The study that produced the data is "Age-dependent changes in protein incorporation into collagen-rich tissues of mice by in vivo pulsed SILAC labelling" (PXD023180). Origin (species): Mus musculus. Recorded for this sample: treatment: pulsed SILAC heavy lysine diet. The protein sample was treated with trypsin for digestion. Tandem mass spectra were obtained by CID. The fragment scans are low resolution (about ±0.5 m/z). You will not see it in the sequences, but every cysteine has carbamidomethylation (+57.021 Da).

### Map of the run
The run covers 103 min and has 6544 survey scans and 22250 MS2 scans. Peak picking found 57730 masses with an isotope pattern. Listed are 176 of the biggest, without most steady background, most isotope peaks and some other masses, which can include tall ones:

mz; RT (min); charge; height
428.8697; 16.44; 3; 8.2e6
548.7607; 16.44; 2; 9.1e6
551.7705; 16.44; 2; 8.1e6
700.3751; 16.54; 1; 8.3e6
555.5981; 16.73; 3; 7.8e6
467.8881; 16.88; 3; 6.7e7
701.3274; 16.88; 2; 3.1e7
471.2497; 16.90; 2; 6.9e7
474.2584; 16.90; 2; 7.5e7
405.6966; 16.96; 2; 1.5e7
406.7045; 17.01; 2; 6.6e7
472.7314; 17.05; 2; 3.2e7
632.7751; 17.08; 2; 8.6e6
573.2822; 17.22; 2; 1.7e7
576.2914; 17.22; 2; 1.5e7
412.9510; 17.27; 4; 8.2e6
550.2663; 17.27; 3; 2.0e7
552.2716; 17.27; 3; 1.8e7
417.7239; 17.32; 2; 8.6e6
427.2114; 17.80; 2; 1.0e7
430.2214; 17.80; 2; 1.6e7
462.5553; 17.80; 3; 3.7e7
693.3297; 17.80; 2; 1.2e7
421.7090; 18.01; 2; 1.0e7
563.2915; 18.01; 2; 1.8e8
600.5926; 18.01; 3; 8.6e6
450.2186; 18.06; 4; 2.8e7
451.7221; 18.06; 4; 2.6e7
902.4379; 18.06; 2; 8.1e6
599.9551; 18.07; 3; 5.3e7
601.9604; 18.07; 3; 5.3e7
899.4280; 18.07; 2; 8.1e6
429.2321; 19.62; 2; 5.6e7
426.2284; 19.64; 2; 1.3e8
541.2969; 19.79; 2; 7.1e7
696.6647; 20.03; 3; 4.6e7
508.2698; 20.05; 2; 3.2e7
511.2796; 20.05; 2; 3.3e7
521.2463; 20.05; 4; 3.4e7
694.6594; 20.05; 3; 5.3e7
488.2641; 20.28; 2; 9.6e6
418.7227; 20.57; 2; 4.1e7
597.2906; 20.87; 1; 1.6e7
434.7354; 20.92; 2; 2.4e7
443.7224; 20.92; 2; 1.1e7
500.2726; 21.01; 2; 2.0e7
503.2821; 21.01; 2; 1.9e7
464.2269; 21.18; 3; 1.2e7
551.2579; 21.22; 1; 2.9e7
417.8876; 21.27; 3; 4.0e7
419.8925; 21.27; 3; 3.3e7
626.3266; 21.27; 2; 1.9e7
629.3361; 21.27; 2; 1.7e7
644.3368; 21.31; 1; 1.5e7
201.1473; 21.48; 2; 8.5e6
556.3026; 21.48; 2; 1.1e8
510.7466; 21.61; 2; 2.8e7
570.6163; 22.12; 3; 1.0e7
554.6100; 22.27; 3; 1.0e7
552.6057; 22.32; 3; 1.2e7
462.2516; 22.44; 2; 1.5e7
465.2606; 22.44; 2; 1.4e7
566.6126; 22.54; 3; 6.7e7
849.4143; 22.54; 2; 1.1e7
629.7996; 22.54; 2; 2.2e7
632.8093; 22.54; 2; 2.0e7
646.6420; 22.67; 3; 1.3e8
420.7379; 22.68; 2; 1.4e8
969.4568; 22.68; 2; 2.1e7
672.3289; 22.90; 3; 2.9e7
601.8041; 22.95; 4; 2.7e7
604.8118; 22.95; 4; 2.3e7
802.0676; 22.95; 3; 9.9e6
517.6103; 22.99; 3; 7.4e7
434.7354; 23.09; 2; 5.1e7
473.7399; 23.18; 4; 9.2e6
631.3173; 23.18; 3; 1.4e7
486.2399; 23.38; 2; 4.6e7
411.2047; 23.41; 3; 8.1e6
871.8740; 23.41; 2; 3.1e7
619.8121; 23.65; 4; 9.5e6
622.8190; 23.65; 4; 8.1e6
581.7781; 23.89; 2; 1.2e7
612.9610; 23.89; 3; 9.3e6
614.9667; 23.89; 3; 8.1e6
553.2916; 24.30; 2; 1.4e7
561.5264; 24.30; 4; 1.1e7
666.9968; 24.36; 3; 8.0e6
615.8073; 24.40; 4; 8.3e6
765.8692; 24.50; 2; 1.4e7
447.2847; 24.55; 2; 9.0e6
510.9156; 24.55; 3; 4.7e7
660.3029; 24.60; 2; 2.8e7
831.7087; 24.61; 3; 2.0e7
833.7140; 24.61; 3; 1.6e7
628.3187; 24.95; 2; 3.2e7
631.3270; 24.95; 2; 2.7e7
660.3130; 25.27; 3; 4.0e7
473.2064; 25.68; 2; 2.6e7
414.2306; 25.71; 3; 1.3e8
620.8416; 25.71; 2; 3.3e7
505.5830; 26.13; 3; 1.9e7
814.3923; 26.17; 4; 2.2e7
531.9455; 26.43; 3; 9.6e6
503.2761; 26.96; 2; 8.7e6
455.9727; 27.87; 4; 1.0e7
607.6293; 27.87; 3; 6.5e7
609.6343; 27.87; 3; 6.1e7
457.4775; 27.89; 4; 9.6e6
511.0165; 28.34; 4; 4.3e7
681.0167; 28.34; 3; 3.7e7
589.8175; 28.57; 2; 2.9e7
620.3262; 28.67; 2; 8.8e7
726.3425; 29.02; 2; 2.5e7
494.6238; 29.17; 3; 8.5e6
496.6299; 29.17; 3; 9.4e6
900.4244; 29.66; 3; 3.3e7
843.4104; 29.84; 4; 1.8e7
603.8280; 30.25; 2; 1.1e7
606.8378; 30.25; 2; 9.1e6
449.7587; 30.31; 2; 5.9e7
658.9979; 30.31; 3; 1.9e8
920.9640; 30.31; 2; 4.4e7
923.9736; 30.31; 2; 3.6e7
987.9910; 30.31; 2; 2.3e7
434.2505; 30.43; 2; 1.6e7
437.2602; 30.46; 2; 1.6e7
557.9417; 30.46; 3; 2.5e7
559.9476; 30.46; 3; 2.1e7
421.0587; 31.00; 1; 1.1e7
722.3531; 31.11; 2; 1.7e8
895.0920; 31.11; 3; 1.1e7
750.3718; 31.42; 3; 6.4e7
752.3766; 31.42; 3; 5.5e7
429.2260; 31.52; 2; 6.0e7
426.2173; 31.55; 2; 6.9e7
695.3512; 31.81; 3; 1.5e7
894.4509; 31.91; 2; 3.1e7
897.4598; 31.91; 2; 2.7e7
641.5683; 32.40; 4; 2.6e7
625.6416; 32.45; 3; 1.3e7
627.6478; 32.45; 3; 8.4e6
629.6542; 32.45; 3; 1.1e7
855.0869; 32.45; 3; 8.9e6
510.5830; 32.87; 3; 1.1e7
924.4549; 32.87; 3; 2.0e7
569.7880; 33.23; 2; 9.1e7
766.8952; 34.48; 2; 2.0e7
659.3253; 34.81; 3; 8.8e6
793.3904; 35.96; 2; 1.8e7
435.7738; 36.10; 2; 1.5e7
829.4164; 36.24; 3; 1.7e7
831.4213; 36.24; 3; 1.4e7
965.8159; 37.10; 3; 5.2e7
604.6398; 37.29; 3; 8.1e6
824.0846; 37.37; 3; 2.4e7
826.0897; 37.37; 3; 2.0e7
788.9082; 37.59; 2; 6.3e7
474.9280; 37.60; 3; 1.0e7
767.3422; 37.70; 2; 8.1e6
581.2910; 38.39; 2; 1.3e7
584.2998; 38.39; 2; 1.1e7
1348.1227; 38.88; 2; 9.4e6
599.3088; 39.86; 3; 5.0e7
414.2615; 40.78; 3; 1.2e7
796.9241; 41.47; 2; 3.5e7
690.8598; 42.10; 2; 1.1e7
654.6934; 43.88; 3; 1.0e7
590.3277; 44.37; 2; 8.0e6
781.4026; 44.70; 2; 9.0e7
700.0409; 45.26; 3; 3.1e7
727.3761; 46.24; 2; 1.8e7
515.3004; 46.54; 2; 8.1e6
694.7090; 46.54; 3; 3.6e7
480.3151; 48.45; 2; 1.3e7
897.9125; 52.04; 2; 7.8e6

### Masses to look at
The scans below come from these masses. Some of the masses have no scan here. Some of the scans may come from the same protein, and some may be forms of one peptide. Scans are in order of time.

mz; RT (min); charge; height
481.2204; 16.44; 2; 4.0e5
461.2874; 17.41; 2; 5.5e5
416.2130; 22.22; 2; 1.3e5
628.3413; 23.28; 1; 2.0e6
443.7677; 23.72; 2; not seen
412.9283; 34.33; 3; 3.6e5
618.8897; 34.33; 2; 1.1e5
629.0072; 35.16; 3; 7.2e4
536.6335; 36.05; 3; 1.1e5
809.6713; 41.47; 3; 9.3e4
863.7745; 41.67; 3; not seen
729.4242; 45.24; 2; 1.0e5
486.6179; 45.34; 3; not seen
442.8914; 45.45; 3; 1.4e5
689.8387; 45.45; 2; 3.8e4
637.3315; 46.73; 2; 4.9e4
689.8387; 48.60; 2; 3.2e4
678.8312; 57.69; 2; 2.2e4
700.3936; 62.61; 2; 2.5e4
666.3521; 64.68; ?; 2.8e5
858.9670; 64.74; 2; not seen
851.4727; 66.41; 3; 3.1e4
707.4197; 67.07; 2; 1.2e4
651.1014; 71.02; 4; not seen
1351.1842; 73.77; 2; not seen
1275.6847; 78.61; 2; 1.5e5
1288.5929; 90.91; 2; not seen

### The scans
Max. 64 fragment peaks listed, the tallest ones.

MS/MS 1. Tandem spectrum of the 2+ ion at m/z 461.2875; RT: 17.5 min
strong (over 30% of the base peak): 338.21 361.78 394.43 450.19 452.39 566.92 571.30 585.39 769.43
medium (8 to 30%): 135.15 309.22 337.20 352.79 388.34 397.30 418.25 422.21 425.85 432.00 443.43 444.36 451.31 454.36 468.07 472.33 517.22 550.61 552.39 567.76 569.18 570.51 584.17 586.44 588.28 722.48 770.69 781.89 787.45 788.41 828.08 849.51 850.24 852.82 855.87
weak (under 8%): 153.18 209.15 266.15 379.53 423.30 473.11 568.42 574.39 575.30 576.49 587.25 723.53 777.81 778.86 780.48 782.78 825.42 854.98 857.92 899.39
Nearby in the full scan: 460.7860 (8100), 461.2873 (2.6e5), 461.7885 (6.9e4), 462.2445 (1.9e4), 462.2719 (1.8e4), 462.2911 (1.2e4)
Marked peaks:
y1 +K(+6.02) 153.18
y4 +GGA 338.21
y5 +K(+6.02) 472.33
y6 +L 585.39
y7 +H 722.48
y7++ 361.78
y8++ +A 397.30
y9++ +G 425.85
b4 337.20
b5 +L 450.19
b9 769.43
y1-H2O 135.15
y5-H2O 454.36
y6-NH3 568.42
a4 309.22
a5 422.21
parent-H2O++ 452.39
y6 iso1 586.44
y7 iso1 723.53
First choice: AGAHLK(+6.02)GGAK(+6.02)
Probability: 99%
Other possibilities: nothing close

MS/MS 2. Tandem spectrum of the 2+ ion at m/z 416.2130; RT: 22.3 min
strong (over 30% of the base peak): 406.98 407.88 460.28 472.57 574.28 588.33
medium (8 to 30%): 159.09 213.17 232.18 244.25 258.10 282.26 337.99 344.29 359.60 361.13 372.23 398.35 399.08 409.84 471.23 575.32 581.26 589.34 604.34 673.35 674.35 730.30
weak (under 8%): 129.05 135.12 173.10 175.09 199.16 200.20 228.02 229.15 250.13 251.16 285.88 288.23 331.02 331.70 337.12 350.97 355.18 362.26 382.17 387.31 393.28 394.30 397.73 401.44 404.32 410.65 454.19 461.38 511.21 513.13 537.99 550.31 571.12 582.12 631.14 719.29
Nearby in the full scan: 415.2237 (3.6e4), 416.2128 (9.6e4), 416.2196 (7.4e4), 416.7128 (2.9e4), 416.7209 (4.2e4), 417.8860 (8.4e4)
Marked peaks:
y2 +EK(+6.02) 282.26
y4 +YE 574.28
y5 +V 673.35
y6 +G 730.30
b2 +TG 159.09
b3 +V 258.10
b5 +YE 550.31
y1-H2O 135.12
parent-H2O++ 406.98
y4 iso1 575.32
y5 iso1 674.35
First choice: TGVYEEK(+6.02)
Probability: 95%
Other possibilities: nothing close

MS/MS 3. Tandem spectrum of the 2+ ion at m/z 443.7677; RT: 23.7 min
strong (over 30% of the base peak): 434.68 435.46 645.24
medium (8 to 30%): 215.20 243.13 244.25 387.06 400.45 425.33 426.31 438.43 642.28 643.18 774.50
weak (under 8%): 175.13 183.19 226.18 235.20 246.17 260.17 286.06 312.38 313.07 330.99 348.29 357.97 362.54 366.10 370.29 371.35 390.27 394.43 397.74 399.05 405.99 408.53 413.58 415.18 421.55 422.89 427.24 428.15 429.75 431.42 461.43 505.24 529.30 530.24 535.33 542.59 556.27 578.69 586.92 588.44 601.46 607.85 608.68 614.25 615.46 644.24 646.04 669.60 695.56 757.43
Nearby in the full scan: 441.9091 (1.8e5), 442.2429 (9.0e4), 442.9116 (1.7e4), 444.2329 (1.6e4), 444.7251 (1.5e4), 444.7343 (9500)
Marked peaks:
y2 +PK 244.25
y3 +R 400.45
y4 +R 556.27
b2 +EL 243.13
b5 +SRR 642.28
a2 215.20
parent-H2O++ 434.68
b5 iso1 643.18
First choice: ELSRRPK via the M+1 peak
Probability: 15%
Other possibilities: ELDELK(+6.02)K(+6.02) (confidence 10%)

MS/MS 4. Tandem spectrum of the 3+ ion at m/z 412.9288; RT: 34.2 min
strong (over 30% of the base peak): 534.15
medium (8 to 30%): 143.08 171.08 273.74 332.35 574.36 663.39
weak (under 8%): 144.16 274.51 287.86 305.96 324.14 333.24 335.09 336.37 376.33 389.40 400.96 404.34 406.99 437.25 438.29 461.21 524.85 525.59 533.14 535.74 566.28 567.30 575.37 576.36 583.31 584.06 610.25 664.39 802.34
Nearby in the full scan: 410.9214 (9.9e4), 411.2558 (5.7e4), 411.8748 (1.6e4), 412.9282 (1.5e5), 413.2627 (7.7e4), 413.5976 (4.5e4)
Marked peaks:
y4 437.25
y5 +E 566.28
y6 +P 663.39
y6++ 332.35
y10++ 534.15
y11++ +V 583.31
b2 +AV 171.08
b6 574.36
b6++ 287.86
b7++ +P 336.37
b8++ +E 400.96
a2 143.08
parent-H2O+++ 406.99
y4 iso1 438.29
y5 iso1 567.30
b6 iso1 575.37
y6 iso1 664.39
First choice: AVGK(+6.02)VIPELNGK(+6.02)
Probability: 99%
Other possibilities: nothing close

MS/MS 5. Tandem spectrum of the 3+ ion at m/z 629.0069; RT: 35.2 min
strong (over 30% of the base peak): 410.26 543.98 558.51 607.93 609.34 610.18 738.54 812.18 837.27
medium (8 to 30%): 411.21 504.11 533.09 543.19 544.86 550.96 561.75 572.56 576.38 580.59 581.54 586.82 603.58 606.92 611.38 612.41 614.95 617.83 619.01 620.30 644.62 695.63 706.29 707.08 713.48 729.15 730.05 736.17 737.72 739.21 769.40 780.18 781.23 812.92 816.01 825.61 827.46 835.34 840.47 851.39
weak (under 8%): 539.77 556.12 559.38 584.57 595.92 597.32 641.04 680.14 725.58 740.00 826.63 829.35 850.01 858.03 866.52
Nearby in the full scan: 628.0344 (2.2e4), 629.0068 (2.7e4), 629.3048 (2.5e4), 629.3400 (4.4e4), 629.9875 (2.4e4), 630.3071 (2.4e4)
Marked peaks:
y6 713.48
y7 +N 827.46
y13++ 738.54
y14++ +F 812.18
b4 410.26
b16-H2O++ 858.03
b4 iso1 411.21
First choice: AGK(+6.02)FPSLLTHNENM(+15.99)VAK(+6.02)
Probability: 98%
Other possibilities: nothing close

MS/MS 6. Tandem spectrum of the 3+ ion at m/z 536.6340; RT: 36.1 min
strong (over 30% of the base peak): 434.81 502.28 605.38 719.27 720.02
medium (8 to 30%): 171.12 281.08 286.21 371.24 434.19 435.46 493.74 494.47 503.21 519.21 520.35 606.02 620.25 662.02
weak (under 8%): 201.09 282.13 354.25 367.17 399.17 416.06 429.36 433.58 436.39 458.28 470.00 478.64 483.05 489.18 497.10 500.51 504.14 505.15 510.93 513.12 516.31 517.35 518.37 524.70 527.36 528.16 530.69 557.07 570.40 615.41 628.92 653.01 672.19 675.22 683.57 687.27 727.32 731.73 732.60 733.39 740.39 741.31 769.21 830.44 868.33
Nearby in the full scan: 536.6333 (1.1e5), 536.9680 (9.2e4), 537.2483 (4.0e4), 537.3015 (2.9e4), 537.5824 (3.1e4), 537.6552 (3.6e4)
Marked peaks:
y11++ 662.02
y12++ +D 719.27
b2 +AV 171.12
b3 +D 286.21
b4 +I 399.17
a4 371.24
First choice: AVDIPHM(+15.99)DIEALK(+6.02)K(+6.02)
Probability: 95%
Other possibilities: nothing close

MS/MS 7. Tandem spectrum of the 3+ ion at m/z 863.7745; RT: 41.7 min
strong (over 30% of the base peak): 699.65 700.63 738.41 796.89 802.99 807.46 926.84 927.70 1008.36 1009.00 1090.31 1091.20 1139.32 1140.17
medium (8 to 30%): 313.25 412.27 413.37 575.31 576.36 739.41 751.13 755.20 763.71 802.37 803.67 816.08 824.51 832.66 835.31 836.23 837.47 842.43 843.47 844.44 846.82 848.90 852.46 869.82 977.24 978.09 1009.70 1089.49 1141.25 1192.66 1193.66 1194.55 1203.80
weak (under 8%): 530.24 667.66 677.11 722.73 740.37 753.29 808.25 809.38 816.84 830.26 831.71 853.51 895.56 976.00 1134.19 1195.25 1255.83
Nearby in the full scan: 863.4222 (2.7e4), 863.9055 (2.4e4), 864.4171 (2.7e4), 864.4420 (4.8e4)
Marked peaks:
y13++ 699.65
y14++ +Q 763.71
y16++ +PD 869.82
y17++ +N 926.84
y18++ +Y 1008.36
y19++ +Y 1089.49
y20++ +V 1139.32
b3 +AIQ 313.25
b4 +V 412.27
b5 +Y 575.31
b6 +Y 738.41
b7 +N 852.46
b10 +PDQ 1192.66
b6 iso1 739.41
b7 iso1 853.51
First choice: AIQVYYNPDQPPK(+6.02)P(+15.99)GMIDSATQK(+6.02)
Probability: 65%
Other possibilities: AIQVYYNPDQPPK(+6.02)PGM(+15.99)IDSATQK(+6.02) (confidence 20%)

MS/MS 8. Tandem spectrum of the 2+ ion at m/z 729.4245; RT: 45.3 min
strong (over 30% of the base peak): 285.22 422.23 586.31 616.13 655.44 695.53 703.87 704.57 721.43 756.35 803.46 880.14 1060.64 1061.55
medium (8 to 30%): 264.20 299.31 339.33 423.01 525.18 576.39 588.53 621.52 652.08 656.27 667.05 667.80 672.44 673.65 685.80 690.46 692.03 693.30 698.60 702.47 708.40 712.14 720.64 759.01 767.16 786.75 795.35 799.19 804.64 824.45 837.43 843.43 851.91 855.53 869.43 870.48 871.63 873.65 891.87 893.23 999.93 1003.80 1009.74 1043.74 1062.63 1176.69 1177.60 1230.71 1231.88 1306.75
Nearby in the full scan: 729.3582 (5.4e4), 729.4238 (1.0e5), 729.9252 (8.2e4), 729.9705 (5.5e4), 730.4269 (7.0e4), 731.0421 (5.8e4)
Marked peaks:
y5 655.44
y6 +T 756.35
y7 +I 869.43
y8 +K(+6.02) 1003.80
y9 +G 1060.64
y11 +GI 1230.71
y11++ 616.13
y12++ +L 672.44
b3 +NLG 285.22
b7 702.47
b8 +T 803.46
b11 +PFE 1176.69
y2-H2O 264.20
parent-H2O++ 720.64
y5 iso1 656.27
b8 iso1 804.64
y9 iso1 1061.55
y11 iso1 1231.88
First choice: NLGIGK(+6.02)ITPFEEK(+6.02)
Probability: 99%
Other possibilities: nothing close

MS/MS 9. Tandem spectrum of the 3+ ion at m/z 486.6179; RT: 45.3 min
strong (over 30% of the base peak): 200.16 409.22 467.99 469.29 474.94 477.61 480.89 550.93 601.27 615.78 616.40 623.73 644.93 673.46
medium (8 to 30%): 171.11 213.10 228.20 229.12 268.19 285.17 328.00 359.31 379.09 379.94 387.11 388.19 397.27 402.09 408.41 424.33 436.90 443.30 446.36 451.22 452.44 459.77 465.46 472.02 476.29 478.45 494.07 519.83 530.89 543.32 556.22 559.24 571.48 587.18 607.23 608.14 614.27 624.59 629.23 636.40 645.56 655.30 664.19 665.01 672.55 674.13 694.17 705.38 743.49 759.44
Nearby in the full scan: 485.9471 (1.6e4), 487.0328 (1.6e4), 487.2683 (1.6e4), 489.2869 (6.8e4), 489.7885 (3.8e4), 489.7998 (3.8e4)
Same neutral mass as scan 8, in a different charge state and at about the same time. The peaks in common include that scan's b3, y5, y11++ and y12++.
Marked peaks:
y5 655.30
y9++ 530.89
y11++ +GI 615.78
y12++ +L 672.55
b2 +NL 228.20
b3 +G 285.17
a2 200.16
parent-H2O+++ 480.89
First choice: NLGIGK(+6.02)ITPFEEK(+6.02)
Probability: 98%
Other possibilities: nothing close

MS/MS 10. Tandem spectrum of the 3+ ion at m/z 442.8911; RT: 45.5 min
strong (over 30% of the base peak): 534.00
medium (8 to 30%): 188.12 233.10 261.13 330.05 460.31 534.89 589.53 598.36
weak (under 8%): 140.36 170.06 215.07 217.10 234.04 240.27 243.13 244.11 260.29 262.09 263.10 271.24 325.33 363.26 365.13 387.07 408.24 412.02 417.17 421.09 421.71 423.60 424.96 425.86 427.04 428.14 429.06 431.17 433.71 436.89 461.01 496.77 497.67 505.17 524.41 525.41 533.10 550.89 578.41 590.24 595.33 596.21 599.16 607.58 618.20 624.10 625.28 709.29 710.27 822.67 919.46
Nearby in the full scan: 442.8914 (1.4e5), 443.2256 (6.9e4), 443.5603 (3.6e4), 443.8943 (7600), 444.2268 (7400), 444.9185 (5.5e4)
Marked peaks:
y4 524.41
y5 +A 595.33
y6 +N 709.29
y7++ +L 412.02
y8 +P 919.46
y8++ 460.31
y9++ +F 534.00
y10++ +E 598.36
b2 +ME 261.13
b3 +F 408.24
y10-H2O++ 589.53
b2-H2O 243.13
a2 233.10
y5 iso1 596.21
y6 iso1 710.27
First choice: MEFPLNAHFSK(+6.02)
Probability: 99%
Other possibilities: nothing close

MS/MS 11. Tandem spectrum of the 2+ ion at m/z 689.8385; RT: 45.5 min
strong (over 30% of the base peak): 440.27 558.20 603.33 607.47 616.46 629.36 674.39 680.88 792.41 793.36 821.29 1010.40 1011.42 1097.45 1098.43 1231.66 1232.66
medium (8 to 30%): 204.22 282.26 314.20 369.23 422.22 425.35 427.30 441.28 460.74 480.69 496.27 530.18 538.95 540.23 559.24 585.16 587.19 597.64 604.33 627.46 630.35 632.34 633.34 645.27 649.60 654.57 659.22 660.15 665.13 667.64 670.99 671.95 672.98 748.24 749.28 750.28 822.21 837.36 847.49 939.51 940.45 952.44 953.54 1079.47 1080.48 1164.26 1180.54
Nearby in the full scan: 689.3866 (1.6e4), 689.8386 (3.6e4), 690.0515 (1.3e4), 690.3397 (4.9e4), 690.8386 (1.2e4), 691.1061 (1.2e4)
Marked peaks:
y2 +K(+6.02)E 282.26
y3 +S 369.23
y4 +A 440.27
y5 +M(+15.99) 587.19
y6 +Y 750.28
y7 +A 821.29
y8 +M 952.44
y10 +DL 1180.54
b3 +VVD 314.20
b4 +L 427.30
b5 +M 558.20
b6 +A 629.36
b7 +Y 792.41
b8 +M(+15.99) 939.51
b9 +A 1010.40
b10 +S 1097.45
b11 +K(+6.02) 1231.66
b11++ 616.46
y4-H2O 422.22
b5-H2O 540.23
b10-H2O 1079.47
a5 530.18
parent-H2O++ 680.88
y4 iso1 441.28
b5 iso1 559.24
b6 iso1 630.35
b7 iso1 793.36
y7 iso1 822.21
b8 iso1 940.45
y8 iso1 953.54
b9 iso1 1011.42
b10-H2O iso1 1080.48
b10 iso1 1098.43
b11 iso1 1232.66
First choice: VVDLMAYM(+15.99)ASK(+6.02)E
Probability: 99%
Other possibilities: nothing close

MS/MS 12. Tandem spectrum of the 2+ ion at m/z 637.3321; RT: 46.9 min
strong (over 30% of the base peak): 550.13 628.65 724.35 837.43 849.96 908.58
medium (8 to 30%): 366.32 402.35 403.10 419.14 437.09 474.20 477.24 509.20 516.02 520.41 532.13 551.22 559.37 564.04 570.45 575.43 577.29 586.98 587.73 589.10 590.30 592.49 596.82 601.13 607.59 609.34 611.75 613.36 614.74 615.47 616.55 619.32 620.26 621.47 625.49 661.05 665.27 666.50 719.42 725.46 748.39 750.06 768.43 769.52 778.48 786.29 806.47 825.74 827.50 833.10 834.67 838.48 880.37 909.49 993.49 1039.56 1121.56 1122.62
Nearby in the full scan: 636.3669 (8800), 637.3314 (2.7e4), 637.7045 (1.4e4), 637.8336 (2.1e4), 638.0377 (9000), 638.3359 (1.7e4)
Marked peaks:
y4 509.20
y6 +SQ 724.35
y7 +L 837.43
y8 +A 908.58
y9 +M 1039.56
y9++ 520.41
b4 437.09
b5 +L 550.13
b8 +SQD 880.37
b9 +I 993.49
b10 +Q 1121.56
b4-H2O 419.14
b5-H2O 532.13
b7-NH3 748.39
b6-H2O or y5-H2O 619.32
parent-H2O++ 628.65
b5 iso1 551.22
y6 iso1 725.46
y7 iso1 838.48
y8 iso1 909.49
b10 iso1 1122.62
First choice: SFMALSQDIQK(+6.02)
Probability: 99%
Other possibilities: nothing close

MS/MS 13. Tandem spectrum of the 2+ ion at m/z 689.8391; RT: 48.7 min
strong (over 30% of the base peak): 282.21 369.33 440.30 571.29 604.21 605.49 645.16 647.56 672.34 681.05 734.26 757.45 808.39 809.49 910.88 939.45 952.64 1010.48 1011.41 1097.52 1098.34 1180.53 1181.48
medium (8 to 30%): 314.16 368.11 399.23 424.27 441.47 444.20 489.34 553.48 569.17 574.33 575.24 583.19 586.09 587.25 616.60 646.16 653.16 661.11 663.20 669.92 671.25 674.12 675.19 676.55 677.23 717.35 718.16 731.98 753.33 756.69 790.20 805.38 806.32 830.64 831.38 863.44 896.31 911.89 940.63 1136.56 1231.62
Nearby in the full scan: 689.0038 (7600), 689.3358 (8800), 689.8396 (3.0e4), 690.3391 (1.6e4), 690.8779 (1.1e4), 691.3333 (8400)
Same precursor as scan 11, but 3 min later. A modification may sit on another residue here, which would move the fragments between the two sites. Shared peaks include that scan's b8, b9, b10, b11, y2, y3, y4 and y10.
Marked peaks:
y2 +K(+6.02)E 282.21
y3 +S 369.33
y4 +A 440.30
y5 +M 571.29
y6 +Y 734.26
y7 +A 805.38
y10 +DLM(+15.99) 1180.53
b3 +VVD 314.16
b5 +LM(+15.99) 574.33
b7 +AY 808.39
b8 +M 939.45
b9 +A 1010.48
b10 +S 1097.52
b11 +K(+6.02) 1231.62
y6-NH3 717.35
a4 399.23
parent-H2O++ 681.05
y4 iso1 441.47
y6-NH3 iso1 718.16
b7 iso1 809.49
b8 iso1 940.63
b9 iso1 1011.41
b10 iso1 1098.34
y10 iso1 1181.48
First choice: VVDLM(+15.99)AYMASK(+6.02)E
Probability: 99%
Other possibilities: nothing close

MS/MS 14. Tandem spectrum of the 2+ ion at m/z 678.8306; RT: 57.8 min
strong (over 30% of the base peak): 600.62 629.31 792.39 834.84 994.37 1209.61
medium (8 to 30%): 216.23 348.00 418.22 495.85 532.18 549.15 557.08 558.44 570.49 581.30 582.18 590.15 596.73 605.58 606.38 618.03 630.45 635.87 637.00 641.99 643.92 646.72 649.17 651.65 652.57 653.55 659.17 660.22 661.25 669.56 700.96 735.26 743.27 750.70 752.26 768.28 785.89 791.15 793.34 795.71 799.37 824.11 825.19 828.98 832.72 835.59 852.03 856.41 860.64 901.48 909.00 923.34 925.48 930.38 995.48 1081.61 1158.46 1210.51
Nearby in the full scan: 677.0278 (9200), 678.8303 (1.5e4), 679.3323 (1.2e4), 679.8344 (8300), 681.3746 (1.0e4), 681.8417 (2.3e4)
Against scan 11, the neutral mass is about 22.02 Da lighter. Shared peaks include scan 11's b6 and b7. Shifted by that mass: that scan's b11 to 1209.61, y7 to 799.37, y8 to 930.38, y10 to 1158.46.
Marked peaks:
y7 799.37
y8 +M 930.38
y10 +DL 1158.46
b6 629.31
b7 +Y 792.39
b8 +M 923.34
b9 +A 994.37
b10 +S 1081.61
b11 +K 1209.61
b6 iso1 630.45
b7 iso1 793.34
b9 iso1 995.48
b11 iso1 1210.51
First choice: VVDLMAYMASKE
Probability: 99%
Other possibilities: nothing close

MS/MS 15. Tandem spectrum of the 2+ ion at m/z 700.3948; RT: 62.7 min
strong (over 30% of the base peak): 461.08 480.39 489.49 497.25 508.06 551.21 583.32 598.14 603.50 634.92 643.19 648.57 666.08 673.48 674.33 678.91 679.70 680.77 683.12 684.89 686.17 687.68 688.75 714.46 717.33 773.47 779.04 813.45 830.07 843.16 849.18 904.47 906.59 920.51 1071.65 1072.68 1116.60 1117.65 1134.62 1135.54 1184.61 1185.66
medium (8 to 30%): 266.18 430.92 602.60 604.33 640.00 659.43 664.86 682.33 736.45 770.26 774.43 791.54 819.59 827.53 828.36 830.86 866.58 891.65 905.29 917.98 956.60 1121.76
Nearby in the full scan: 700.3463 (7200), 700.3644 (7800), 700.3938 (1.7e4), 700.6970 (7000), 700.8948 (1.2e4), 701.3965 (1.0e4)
Marked peaks:
y2 +K(+6.02)I 266.18
y4 +TI 480.39
y6 +YA 714.46
y7 +L 827.53
y8 +E 956.60
y9 +D 1071.65
y10 +I 1184.61
b8 920.51
b10 +TI 1134.62
b10-H2O 1116.60
y9 iso1 1072.68
b10-H2O iso1 1117.65
b10 iso1 1135.54
First choice: SQIDELYATIK(+6.02)I
Probability: 99%
Other possibilities: nothing close

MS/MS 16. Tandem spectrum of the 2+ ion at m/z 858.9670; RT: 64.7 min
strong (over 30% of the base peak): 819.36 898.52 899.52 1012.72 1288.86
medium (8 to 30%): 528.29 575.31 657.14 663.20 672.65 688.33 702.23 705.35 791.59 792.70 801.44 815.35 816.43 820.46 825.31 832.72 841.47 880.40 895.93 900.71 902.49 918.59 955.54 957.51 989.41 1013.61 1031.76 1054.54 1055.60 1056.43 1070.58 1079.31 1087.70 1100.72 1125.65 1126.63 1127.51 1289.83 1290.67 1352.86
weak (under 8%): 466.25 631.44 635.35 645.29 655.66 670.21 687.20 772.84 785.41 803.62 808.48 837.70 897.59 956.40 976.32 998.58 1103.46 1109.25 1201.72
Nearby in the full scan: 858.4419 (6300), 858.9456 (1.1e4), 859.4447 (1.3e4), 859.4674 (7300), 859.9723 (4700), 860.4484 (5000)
Marked peaks:
y4 528.29
y7 +ALE 841.47
y8 +N 955.54
y9 +G 1012.72
y10 +I 1125.65
y11 +Y 1288.86
b7 705.35
b6-NH3 575.31
b7-H2O 687.20
b7-NH3 688.33
y9 iso1 1013.61
y10 iso1 1126.63
y11 iso1 1289.83
First choice: GGSQVYIGNALEYVLK(+6.02)
Probability: 98%
Other possibilities: nothing close

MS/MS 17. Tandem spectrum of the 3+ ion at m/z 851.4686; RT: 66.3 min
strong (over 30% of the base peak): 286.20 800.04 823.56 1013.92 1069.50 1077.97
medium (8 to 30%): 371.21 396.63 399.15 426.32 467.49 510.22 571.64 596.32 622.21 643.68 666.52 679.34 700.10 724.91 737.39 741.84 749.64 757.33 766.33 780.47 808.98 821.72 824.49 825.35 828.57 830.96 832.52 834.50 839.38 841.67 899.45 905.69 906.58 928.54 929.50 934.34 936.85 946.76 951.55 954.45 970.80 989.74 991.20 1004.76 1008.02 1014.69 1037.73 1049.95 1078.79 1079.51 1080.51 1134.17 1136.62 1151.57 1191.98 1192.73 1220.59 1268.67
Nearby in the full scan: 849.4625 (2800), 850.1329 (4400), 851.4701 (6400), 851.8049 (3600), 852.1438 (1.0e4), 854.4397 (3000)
Marked peaks:
y4 426.32
y6 +PV 622.21
y7 +G 679.34
y8 +S 766.33
y9 +G 823.56
y10 +Q 951.55
y11 +E 1080.51
y12 +A 1151.57
y13++ +K(+6.02) 643.68
y14++ +L 700.10
y16++ +SL 800.04
y20++ 1013.92
y21++ +Q 1077.97
y22++ +L 1134.17
b3 +IGD 286.20
b4 +L 399.15
b9 954.45
b14++ 737.39
y13-NH3 1268.67
b5-NH3 510.22
b6-H2O 596.32
b18-H2O++ 928.54
a4 371.21
y9 iso1 824.49
First choice: IGDLQSQIVSLLK(+6.02)AEQGSGPVSGEK(+6.02)
Probability: 99%
Other possibilities: nothing close

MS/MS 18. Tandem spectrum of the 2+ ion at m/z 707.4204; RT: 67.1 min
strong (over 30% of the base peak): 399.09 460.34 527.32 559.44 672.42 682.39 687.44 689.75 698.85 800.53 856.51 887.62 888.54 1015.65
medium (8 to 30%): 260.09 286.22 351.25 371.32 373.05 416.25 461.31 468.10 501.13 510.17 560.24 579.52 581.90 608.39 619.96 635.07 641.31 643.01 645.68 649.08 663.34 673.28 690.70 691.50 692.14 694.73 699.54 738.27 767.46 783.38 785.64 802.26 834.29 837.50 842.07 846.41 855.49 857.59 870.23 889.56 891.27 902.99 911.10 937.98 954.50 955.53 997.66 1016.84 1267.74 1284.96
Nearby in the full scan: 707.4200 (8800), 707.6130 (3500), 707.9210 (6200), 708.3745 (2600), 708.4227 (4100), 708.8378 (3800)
Relative to scan 17, this peptide measures about 1138.56 Da lighter. Recurring here: that scan's b3, b4 and b9.
Marked peaks:
y2 +LK 260.09
y4 +SL 460.34
y5 +V 559.44
y6 +I 672.42
y7 +Q 800.53
y8 +S 887.62
y9 +Q 1015.65
b3 +IGD 286.22
b4 +L 399.09
b5 +Q 527.32
b8 +SQI 855.49
b9 +V 954.50
b12 +SLL 1267.74
y9-H2O 997.66
b8-H2O 837.50
a4 371.32
parent-H2O++ 698.85
y4 iso1 461.31
y5 iso1 560.24
y6 iso1 673.28
b9 iso1 955.53
y9 iso1 1016.84
First choice: IGDLQSQIVSLLK
Probability: 99%
Other possibilities: nothing close

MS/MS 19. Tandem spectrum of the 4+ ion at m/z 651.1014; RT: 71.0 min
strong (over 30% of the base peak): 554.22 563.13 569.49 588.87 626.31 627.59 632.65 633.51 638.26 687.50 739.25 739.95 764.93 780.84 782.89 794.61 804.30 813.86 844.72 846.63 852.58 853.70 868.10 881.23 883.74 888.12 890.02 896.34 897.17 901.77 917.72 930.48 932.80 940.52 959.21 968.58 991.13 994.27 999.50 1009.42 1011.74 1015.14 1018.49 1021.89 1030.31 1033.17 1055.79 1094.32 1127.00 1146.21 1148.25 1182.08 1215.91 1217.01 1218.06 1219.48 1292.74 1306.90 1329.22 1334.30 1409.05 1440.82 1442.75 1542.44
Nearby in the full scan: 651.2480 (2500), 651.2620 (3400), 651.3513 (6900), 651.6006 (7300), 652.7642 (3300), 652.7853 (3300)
Marked peaks:
y5 554.22
y15++ 804.30
y21++ 1127.00
b8 896.34
b17++ 932.80
First choice: VIHDNFGIVEGLMTTVHAITATQK(+6.02)
Probability: 50%
Other possibilities: nothing close

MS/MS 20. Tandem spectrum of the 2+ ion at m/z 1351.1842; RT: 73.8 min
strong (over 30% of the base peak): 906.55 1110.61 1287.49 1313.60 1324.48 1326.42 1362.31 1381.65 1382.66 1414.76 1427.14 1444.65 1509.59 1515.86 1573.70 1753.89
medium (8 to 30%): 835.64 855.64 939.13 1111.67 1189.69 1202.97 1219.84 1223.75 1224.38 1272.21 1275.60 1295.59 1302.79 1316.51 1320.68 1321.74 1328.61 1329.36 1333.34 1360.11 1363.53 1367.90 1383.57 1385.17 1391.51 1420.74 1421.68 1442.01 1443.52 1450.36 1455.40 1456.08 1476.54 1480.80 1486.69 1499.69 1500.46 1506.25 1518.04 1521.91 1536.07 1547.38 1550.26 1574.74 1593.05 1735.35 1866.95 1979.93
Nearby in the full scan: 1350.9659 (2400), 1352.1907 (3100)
Marked peaks:
y9 906.55
y11 +GF 1110.61
y12 +L 1223.75
y13 +T 1324.48
y14 +G 1381.65
y15 +V 1480.80
y18 +GSE 1753.89
y25++ 1272.21
b13 1320.68
b20 1979.93
b16-H2O 1573.70
y8 or b8 835.64
y19 or b19 1866.95
y11 iso1 1111.67
b13 iso1 1321.74
y14 iso1 1382.66
b16-H2O iso1 1574.74
First choice: SADFVVESIGSEVGTLGFAIEGPSQAK(+6.02)
Probability: 90%
Other possibilities: nothing close

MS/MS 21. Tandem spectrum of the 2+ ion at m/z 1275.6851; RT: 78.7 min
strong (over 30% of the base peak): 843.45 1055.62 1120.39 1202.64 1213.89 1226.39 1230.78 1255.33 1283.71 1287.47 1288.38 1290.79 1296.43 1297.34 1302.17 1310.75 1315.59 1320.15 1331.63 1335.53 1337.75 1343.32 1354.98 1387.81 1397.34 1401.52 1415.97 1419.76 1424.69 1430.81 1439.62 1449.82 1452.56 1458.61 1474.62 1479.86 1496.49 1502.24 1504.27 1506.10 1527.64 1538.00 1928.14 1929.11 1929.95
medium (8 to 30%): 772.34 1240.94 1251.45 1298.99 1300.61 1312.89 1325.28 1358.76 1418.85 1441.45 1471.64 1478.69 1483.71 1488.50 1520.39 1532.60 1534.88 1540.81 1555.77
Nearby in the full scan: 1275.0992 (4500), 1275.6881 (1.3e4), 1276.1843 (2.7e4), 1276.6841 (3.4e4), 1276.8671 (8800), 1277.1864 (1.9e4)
Marked peaks:
y7 772.34
y8 +A 843.45
y10 +VI 1055.62
y11 +F 1202.64
y12 +E 1331.63
y13 +V 1430.81
y18 1928.14
b14-NH3 1478.69
y18 iso1 1929.11
First choice: AQNVPLPVSTLVEFVIAATDCTAK(+6.02)
Probability: 80%
Other possibilities: nothing close

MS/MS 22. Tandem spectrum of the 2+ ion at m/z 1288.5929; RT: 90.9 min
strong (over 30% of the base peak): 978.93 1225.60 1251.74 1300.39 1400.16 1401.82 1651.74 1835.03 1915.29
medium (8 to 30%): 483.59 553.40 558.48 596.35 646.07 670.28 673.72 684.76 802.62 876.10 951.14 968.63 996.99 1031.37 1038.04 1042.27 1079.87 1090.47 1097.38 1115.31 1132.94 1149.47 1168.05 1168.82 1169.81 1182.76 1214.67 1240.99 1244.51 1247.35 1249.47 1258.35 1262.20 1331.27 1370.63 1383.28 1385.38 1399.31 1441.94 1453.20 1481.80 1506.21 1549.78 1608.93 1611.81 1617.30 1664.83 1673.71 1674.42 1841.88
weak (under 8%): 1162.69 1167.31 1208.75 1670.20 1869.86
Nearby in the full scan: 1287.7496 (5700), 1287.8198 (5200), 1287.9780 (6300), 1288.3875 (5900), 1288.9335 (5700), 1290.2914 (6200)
Marked peaks: no assignments
First choice: no reliable match

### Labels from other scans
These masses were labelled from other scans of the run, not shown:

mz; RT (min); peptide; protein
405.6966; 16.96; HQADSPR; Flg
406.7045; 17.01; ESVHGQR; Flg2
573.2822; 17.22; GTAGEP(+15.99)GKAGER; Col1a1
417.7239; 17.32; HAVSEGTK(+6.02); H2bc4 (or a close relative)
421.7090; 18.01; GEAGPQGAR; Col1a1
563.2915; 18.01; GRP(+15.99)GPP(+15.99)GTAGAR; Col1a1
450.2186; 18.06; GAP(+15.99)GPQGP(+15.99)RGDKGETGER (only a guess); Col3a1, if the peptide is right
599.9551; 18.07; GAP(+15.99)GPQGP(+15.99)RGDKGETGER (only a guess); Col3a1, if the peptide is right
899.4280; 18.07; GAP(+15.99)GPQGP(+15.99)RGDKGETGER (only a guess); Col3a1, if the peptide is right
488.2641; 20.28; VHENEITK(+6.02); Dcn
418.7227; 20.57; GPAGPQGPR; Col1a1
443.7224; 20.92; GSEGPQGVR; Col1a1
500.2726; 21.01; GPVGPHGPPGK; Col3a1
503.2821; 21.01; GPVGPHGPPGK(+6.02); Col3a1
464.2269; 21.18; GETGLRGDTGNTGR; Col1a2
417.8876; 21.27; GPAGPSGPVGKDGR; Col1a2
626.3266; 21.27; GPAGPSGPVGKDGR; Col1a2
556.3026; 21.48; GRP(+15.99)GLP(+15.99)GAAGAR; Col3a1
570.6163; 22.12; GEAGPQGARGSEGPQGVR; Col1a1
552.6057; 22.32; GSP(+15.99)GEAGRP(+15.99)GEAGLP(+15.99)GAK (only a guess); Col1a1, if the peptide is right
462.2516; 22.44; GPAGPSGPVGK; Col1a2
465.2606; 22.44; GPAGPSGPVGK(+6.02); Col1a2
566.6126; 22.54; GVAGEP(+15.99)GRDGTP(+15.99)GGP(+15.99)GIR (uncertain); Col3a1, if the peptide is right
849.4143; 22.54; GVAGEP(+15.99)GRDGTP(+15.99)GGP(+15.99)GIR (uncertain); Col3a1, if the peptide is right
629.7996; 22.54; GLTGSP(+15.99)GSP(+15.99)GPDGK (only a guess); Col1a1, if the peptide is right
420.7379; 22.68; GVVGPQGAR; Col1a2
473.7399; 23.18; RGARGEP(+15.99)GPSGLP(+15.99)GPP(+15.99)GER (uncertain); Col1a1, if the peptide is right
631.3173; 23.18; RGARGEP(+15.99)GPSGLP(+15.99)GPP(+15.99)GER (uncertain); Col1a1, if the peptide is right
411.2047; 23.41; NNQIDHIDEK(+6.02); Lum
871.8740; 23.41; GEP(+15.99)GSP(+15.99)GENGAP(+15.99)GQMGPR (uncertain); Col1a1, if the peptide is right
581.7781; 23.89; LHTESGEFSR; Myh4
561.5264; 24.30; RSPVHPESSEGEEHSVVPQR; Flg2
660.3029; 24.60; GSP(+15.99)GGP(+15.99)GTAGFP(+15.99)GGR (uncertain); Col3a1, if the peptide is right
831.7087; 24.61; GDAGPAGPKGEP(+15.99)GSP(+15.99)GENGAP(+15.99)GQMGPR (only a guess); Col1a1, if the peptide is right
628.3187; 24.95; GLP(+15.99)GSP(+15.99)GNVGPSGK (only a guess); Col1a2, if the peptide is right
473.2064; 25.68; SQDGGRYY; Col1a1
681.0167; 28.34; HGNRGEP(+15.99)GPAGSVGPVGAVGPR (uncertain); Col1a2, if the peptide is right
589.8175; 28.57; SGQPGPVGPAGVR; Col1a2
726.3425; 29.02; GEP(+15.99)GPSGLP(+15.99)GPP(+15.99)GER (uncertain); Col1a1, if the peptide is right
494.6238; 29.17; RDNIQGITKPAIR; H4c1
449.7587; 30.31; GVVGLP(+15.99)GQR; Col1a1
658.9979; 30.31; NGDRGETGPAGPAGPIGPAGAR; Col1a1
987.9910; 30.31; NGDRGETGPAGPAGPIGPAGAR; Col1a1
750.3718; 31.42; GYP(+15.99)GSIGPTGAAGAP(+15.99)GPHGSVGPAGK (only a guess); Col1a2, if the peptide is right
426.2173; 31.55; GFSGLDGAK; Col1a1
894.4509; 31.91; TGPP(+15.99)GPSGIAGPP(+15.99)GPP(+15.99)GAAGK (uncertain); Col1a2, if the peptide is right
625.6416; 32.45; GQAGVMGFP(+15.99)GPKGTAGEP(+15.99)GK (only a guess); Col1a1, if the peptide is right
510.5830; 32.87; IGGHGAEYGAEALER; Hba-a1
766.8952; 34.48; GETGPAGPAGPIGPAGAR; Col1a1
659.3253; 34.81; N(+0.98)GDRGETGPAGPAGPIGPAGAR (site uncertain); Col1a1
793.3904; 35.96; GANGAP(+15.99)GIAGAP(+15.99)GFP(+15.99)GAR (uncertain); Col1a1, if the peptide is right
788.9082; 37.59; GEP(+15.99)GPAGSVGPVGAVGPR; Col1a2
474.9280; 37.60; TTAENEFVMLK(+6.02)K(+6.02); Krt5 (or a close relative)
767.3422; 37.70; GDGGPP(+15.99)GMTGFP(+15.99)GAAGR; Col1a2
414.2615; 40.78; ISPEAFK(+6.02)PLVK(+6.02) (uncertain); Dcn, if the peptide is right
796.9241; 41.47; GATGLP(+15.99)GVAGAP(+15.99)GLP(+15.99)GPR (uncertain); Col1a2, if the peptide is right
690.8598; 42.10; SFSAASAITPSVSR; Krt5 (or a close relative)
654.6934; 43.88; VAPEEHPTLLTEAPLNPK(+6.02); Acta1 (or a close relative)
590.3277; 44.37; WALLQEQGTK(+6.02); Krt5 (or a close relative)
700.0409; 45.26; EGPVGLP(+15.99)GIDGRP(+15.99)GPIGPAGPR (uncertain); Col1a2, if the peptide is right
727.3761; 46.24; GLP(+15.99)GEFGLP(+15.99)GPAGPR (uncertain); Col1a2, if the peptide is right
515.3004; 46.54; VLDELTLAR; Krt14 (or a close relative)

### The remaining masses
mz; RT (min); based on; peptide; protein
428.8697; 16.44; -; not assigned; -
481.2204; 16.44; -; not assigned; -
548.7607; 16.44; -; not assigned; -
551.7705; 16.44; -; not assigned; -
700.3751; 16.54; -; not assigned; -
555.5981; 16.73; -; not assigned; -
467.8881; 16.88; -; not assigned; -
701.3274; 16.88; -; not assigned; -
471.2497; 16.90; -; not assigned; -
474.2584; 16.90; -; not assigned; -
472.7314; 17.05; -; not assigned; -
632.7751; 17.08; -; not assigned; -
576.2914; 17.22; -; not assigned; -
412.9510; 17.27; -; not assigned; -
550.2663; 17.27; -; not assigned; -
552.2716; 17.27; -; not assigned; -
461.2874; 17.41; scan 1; AGAHLK(+6.02)GGAK(+6.02); Gapdh
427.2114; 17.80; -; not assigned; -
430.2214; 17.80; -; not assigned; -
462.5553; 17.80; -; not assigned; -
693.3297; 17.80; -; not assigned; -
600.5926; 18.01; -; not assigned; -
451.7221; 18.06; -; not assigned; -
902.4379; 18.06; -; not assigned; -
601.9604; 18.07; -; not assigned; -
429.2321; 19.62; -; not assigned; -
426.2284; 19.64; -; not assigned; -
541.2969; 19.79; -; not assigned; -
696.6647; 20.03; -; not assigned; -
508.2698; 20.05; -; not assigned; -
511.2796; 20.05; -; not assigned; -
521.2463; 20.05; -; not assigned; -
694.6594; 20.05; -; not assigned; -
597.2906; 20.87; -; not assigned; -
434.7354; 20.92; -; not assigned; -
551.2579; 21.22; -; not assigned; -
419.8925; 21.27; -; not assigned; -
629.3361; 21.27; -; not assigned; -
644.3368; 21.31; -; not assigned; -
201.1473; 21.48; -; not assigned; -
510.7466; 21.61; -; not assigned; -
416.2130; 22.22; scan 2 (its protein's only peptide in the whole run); TGVYEEK(+6.02); Canx (rests on one peptide)
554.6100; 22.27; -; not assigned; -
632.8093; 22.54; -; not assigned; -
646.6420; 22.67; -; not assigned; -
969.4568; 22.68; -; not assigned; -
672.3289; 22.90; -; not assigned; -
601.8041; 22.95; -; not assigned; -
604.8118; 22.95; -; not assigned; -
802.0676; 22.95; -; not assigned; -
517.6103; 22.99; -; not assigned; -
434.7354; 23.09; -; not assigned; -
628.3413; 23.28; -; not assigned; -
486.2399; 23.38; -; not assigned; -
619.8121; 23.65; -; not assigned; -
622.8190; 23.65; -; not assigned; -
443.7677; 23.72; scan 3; ELSRRPK via the M+1 peak (only a guess); -
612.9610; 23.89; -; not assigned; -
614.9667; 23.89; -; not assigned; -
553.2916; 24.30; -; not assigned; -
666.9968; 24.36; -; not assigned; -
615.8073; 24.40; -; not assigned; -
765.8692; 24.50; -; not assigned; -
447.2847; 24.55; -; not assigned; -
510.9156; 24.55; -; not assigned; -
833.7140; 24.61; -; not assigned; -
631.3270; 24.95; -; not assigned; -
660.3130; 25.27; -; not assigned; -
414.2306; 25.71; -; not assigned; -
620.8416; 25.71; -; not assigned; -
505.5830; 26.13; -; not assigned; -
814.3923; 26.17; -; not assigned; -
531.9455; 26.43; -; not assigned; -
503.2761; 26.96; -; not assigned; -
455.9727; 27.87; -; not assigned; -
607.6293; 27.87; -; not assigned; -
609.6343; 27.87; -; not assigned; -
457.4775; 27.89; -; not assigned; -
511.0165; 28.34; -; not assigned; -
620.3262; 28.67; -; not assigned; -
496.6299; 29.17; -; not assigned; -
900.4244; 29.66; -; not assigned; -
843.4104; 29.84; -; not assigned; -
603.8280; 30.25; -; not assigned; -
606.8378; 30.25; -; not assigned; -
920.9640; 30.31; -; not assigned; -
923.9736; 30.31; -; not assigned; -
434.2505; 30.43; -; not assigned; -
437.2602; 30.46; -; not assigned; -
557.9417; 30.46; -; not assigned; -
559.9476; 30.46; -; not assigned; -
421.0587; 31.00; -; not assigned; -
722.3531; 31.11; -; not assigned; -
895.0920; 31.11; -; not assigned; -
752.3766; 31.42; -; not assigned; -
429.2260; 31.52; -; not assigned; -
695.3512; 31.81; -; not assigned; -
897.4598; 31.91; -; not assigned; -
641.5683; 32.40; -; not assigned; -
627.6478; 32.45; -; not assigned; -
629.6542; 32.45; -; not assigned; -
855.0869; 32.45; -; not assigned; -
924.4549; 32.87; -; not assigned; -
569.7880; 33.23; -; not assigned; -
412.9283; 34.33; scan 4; AVGK(+6.02)VIPELNGK(+6.02); Gapdh
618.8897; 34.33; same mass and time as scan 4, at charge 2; AVGK(+6.02)VIPELNGK(+6.02); Gapdh
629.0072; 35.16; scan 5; AGK(+6.02)FPSLLTHNENM(+15.99)VAK(+6.02); Rpl10a
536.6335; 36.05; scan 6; AVDIPHM(+15.99)DIEALK(+6.02)K(+6.02); Rpl10a
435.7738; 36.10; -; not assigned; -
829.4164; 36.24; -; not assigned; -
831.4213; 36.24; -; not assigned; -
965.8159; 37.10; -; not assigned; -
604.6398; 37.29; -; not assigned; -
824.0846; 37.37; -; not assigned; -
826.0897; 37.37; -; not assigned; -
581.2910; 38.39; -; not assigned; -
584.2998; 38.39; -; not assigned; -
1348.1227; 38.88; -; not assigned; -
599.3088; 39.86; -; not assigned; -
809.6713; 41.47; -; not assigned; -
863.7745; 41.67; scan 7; AIQVYYNPDQPPK(+6.02)P(+15.99)GMIDSATQK(+6.02) (site uncertain); Fgg
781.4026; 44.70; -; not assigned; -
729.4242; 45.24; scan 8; NLGIGK(+6.02)ITPFEEK(+6.02); Mdh2
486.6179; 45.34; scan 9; NLGIGK(+6.02)ITPFEEK(+6.02); Mdh2
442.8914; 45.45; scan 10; MEFPLNAHFSK(+6.02); Col6a3
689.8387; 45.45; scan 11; VVDLMAYM(+15.99)ASK(+6.02)E; Gapdh
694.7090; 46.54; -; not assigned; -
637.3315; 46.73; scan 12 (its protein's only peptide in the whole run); SFMALSQDIQK(+6.02); Caprin1 (rests on one peptide)
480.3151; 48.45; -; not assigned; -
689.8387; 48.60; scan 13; VVDLM(+15.99)AYMASK(+6.02)E; Gapdh
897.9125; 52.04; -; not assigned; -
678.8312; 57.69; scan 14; VVDLMAYMASKE; Gapdh
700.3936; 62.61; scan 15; SQIDELYATIK(+6.02)I; Acsl1
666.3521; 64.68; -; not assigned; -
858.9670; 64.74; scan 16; GGSQVYIGNALEYVLK(+6.02); Col6a3
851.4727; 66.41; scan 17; IGDLQSQIVSLLK(+6.02)AEQGSGPVSGEK(+6.02); Col6a3
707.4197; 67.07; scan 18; IGDLQSQIVSLLK; Col6a3
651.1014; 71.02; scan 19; VIHDNFGIVEGLMTTVHAITATQK(+6.02) (only a guess); Gapdh, if the peptide is right
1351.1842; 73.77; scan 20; SADFVVESIGSEVGTLGFAIEGPSQAK(+6.02); Flnb
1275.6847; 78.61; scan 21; AQNVPLPVSTLVEFVIAATDCTAK(+6.02) (uncertain); Ahsg, if the peptide is right
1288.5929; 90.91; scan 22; not assigned; -

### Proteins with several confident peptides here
- Scans 1, 4, 11, 13 and 14: 3 peptides of Glyceraldehyde-3-phosphate dehydrogenase (Gapdh, P16858). These scans cover residues 106-115, 214-225 and 322-333 of its 333 residues. Scan 19 may belong here too.
- Scans 5 and 6: 2 peptides of Large ribosomal subunit protein uL1 (Rpl10a, P53026). These scans cover residues 79-92 and 131-147 of its 217 residues.
- Scans 10, 16, 17 and 18: 4 peptides of Collagen alpha-3(VI) chain (Col6a3, E9PWQ3). These scans cover residues 1001-1025, 1279-1289 and 1303-1318 of its 3284 residues.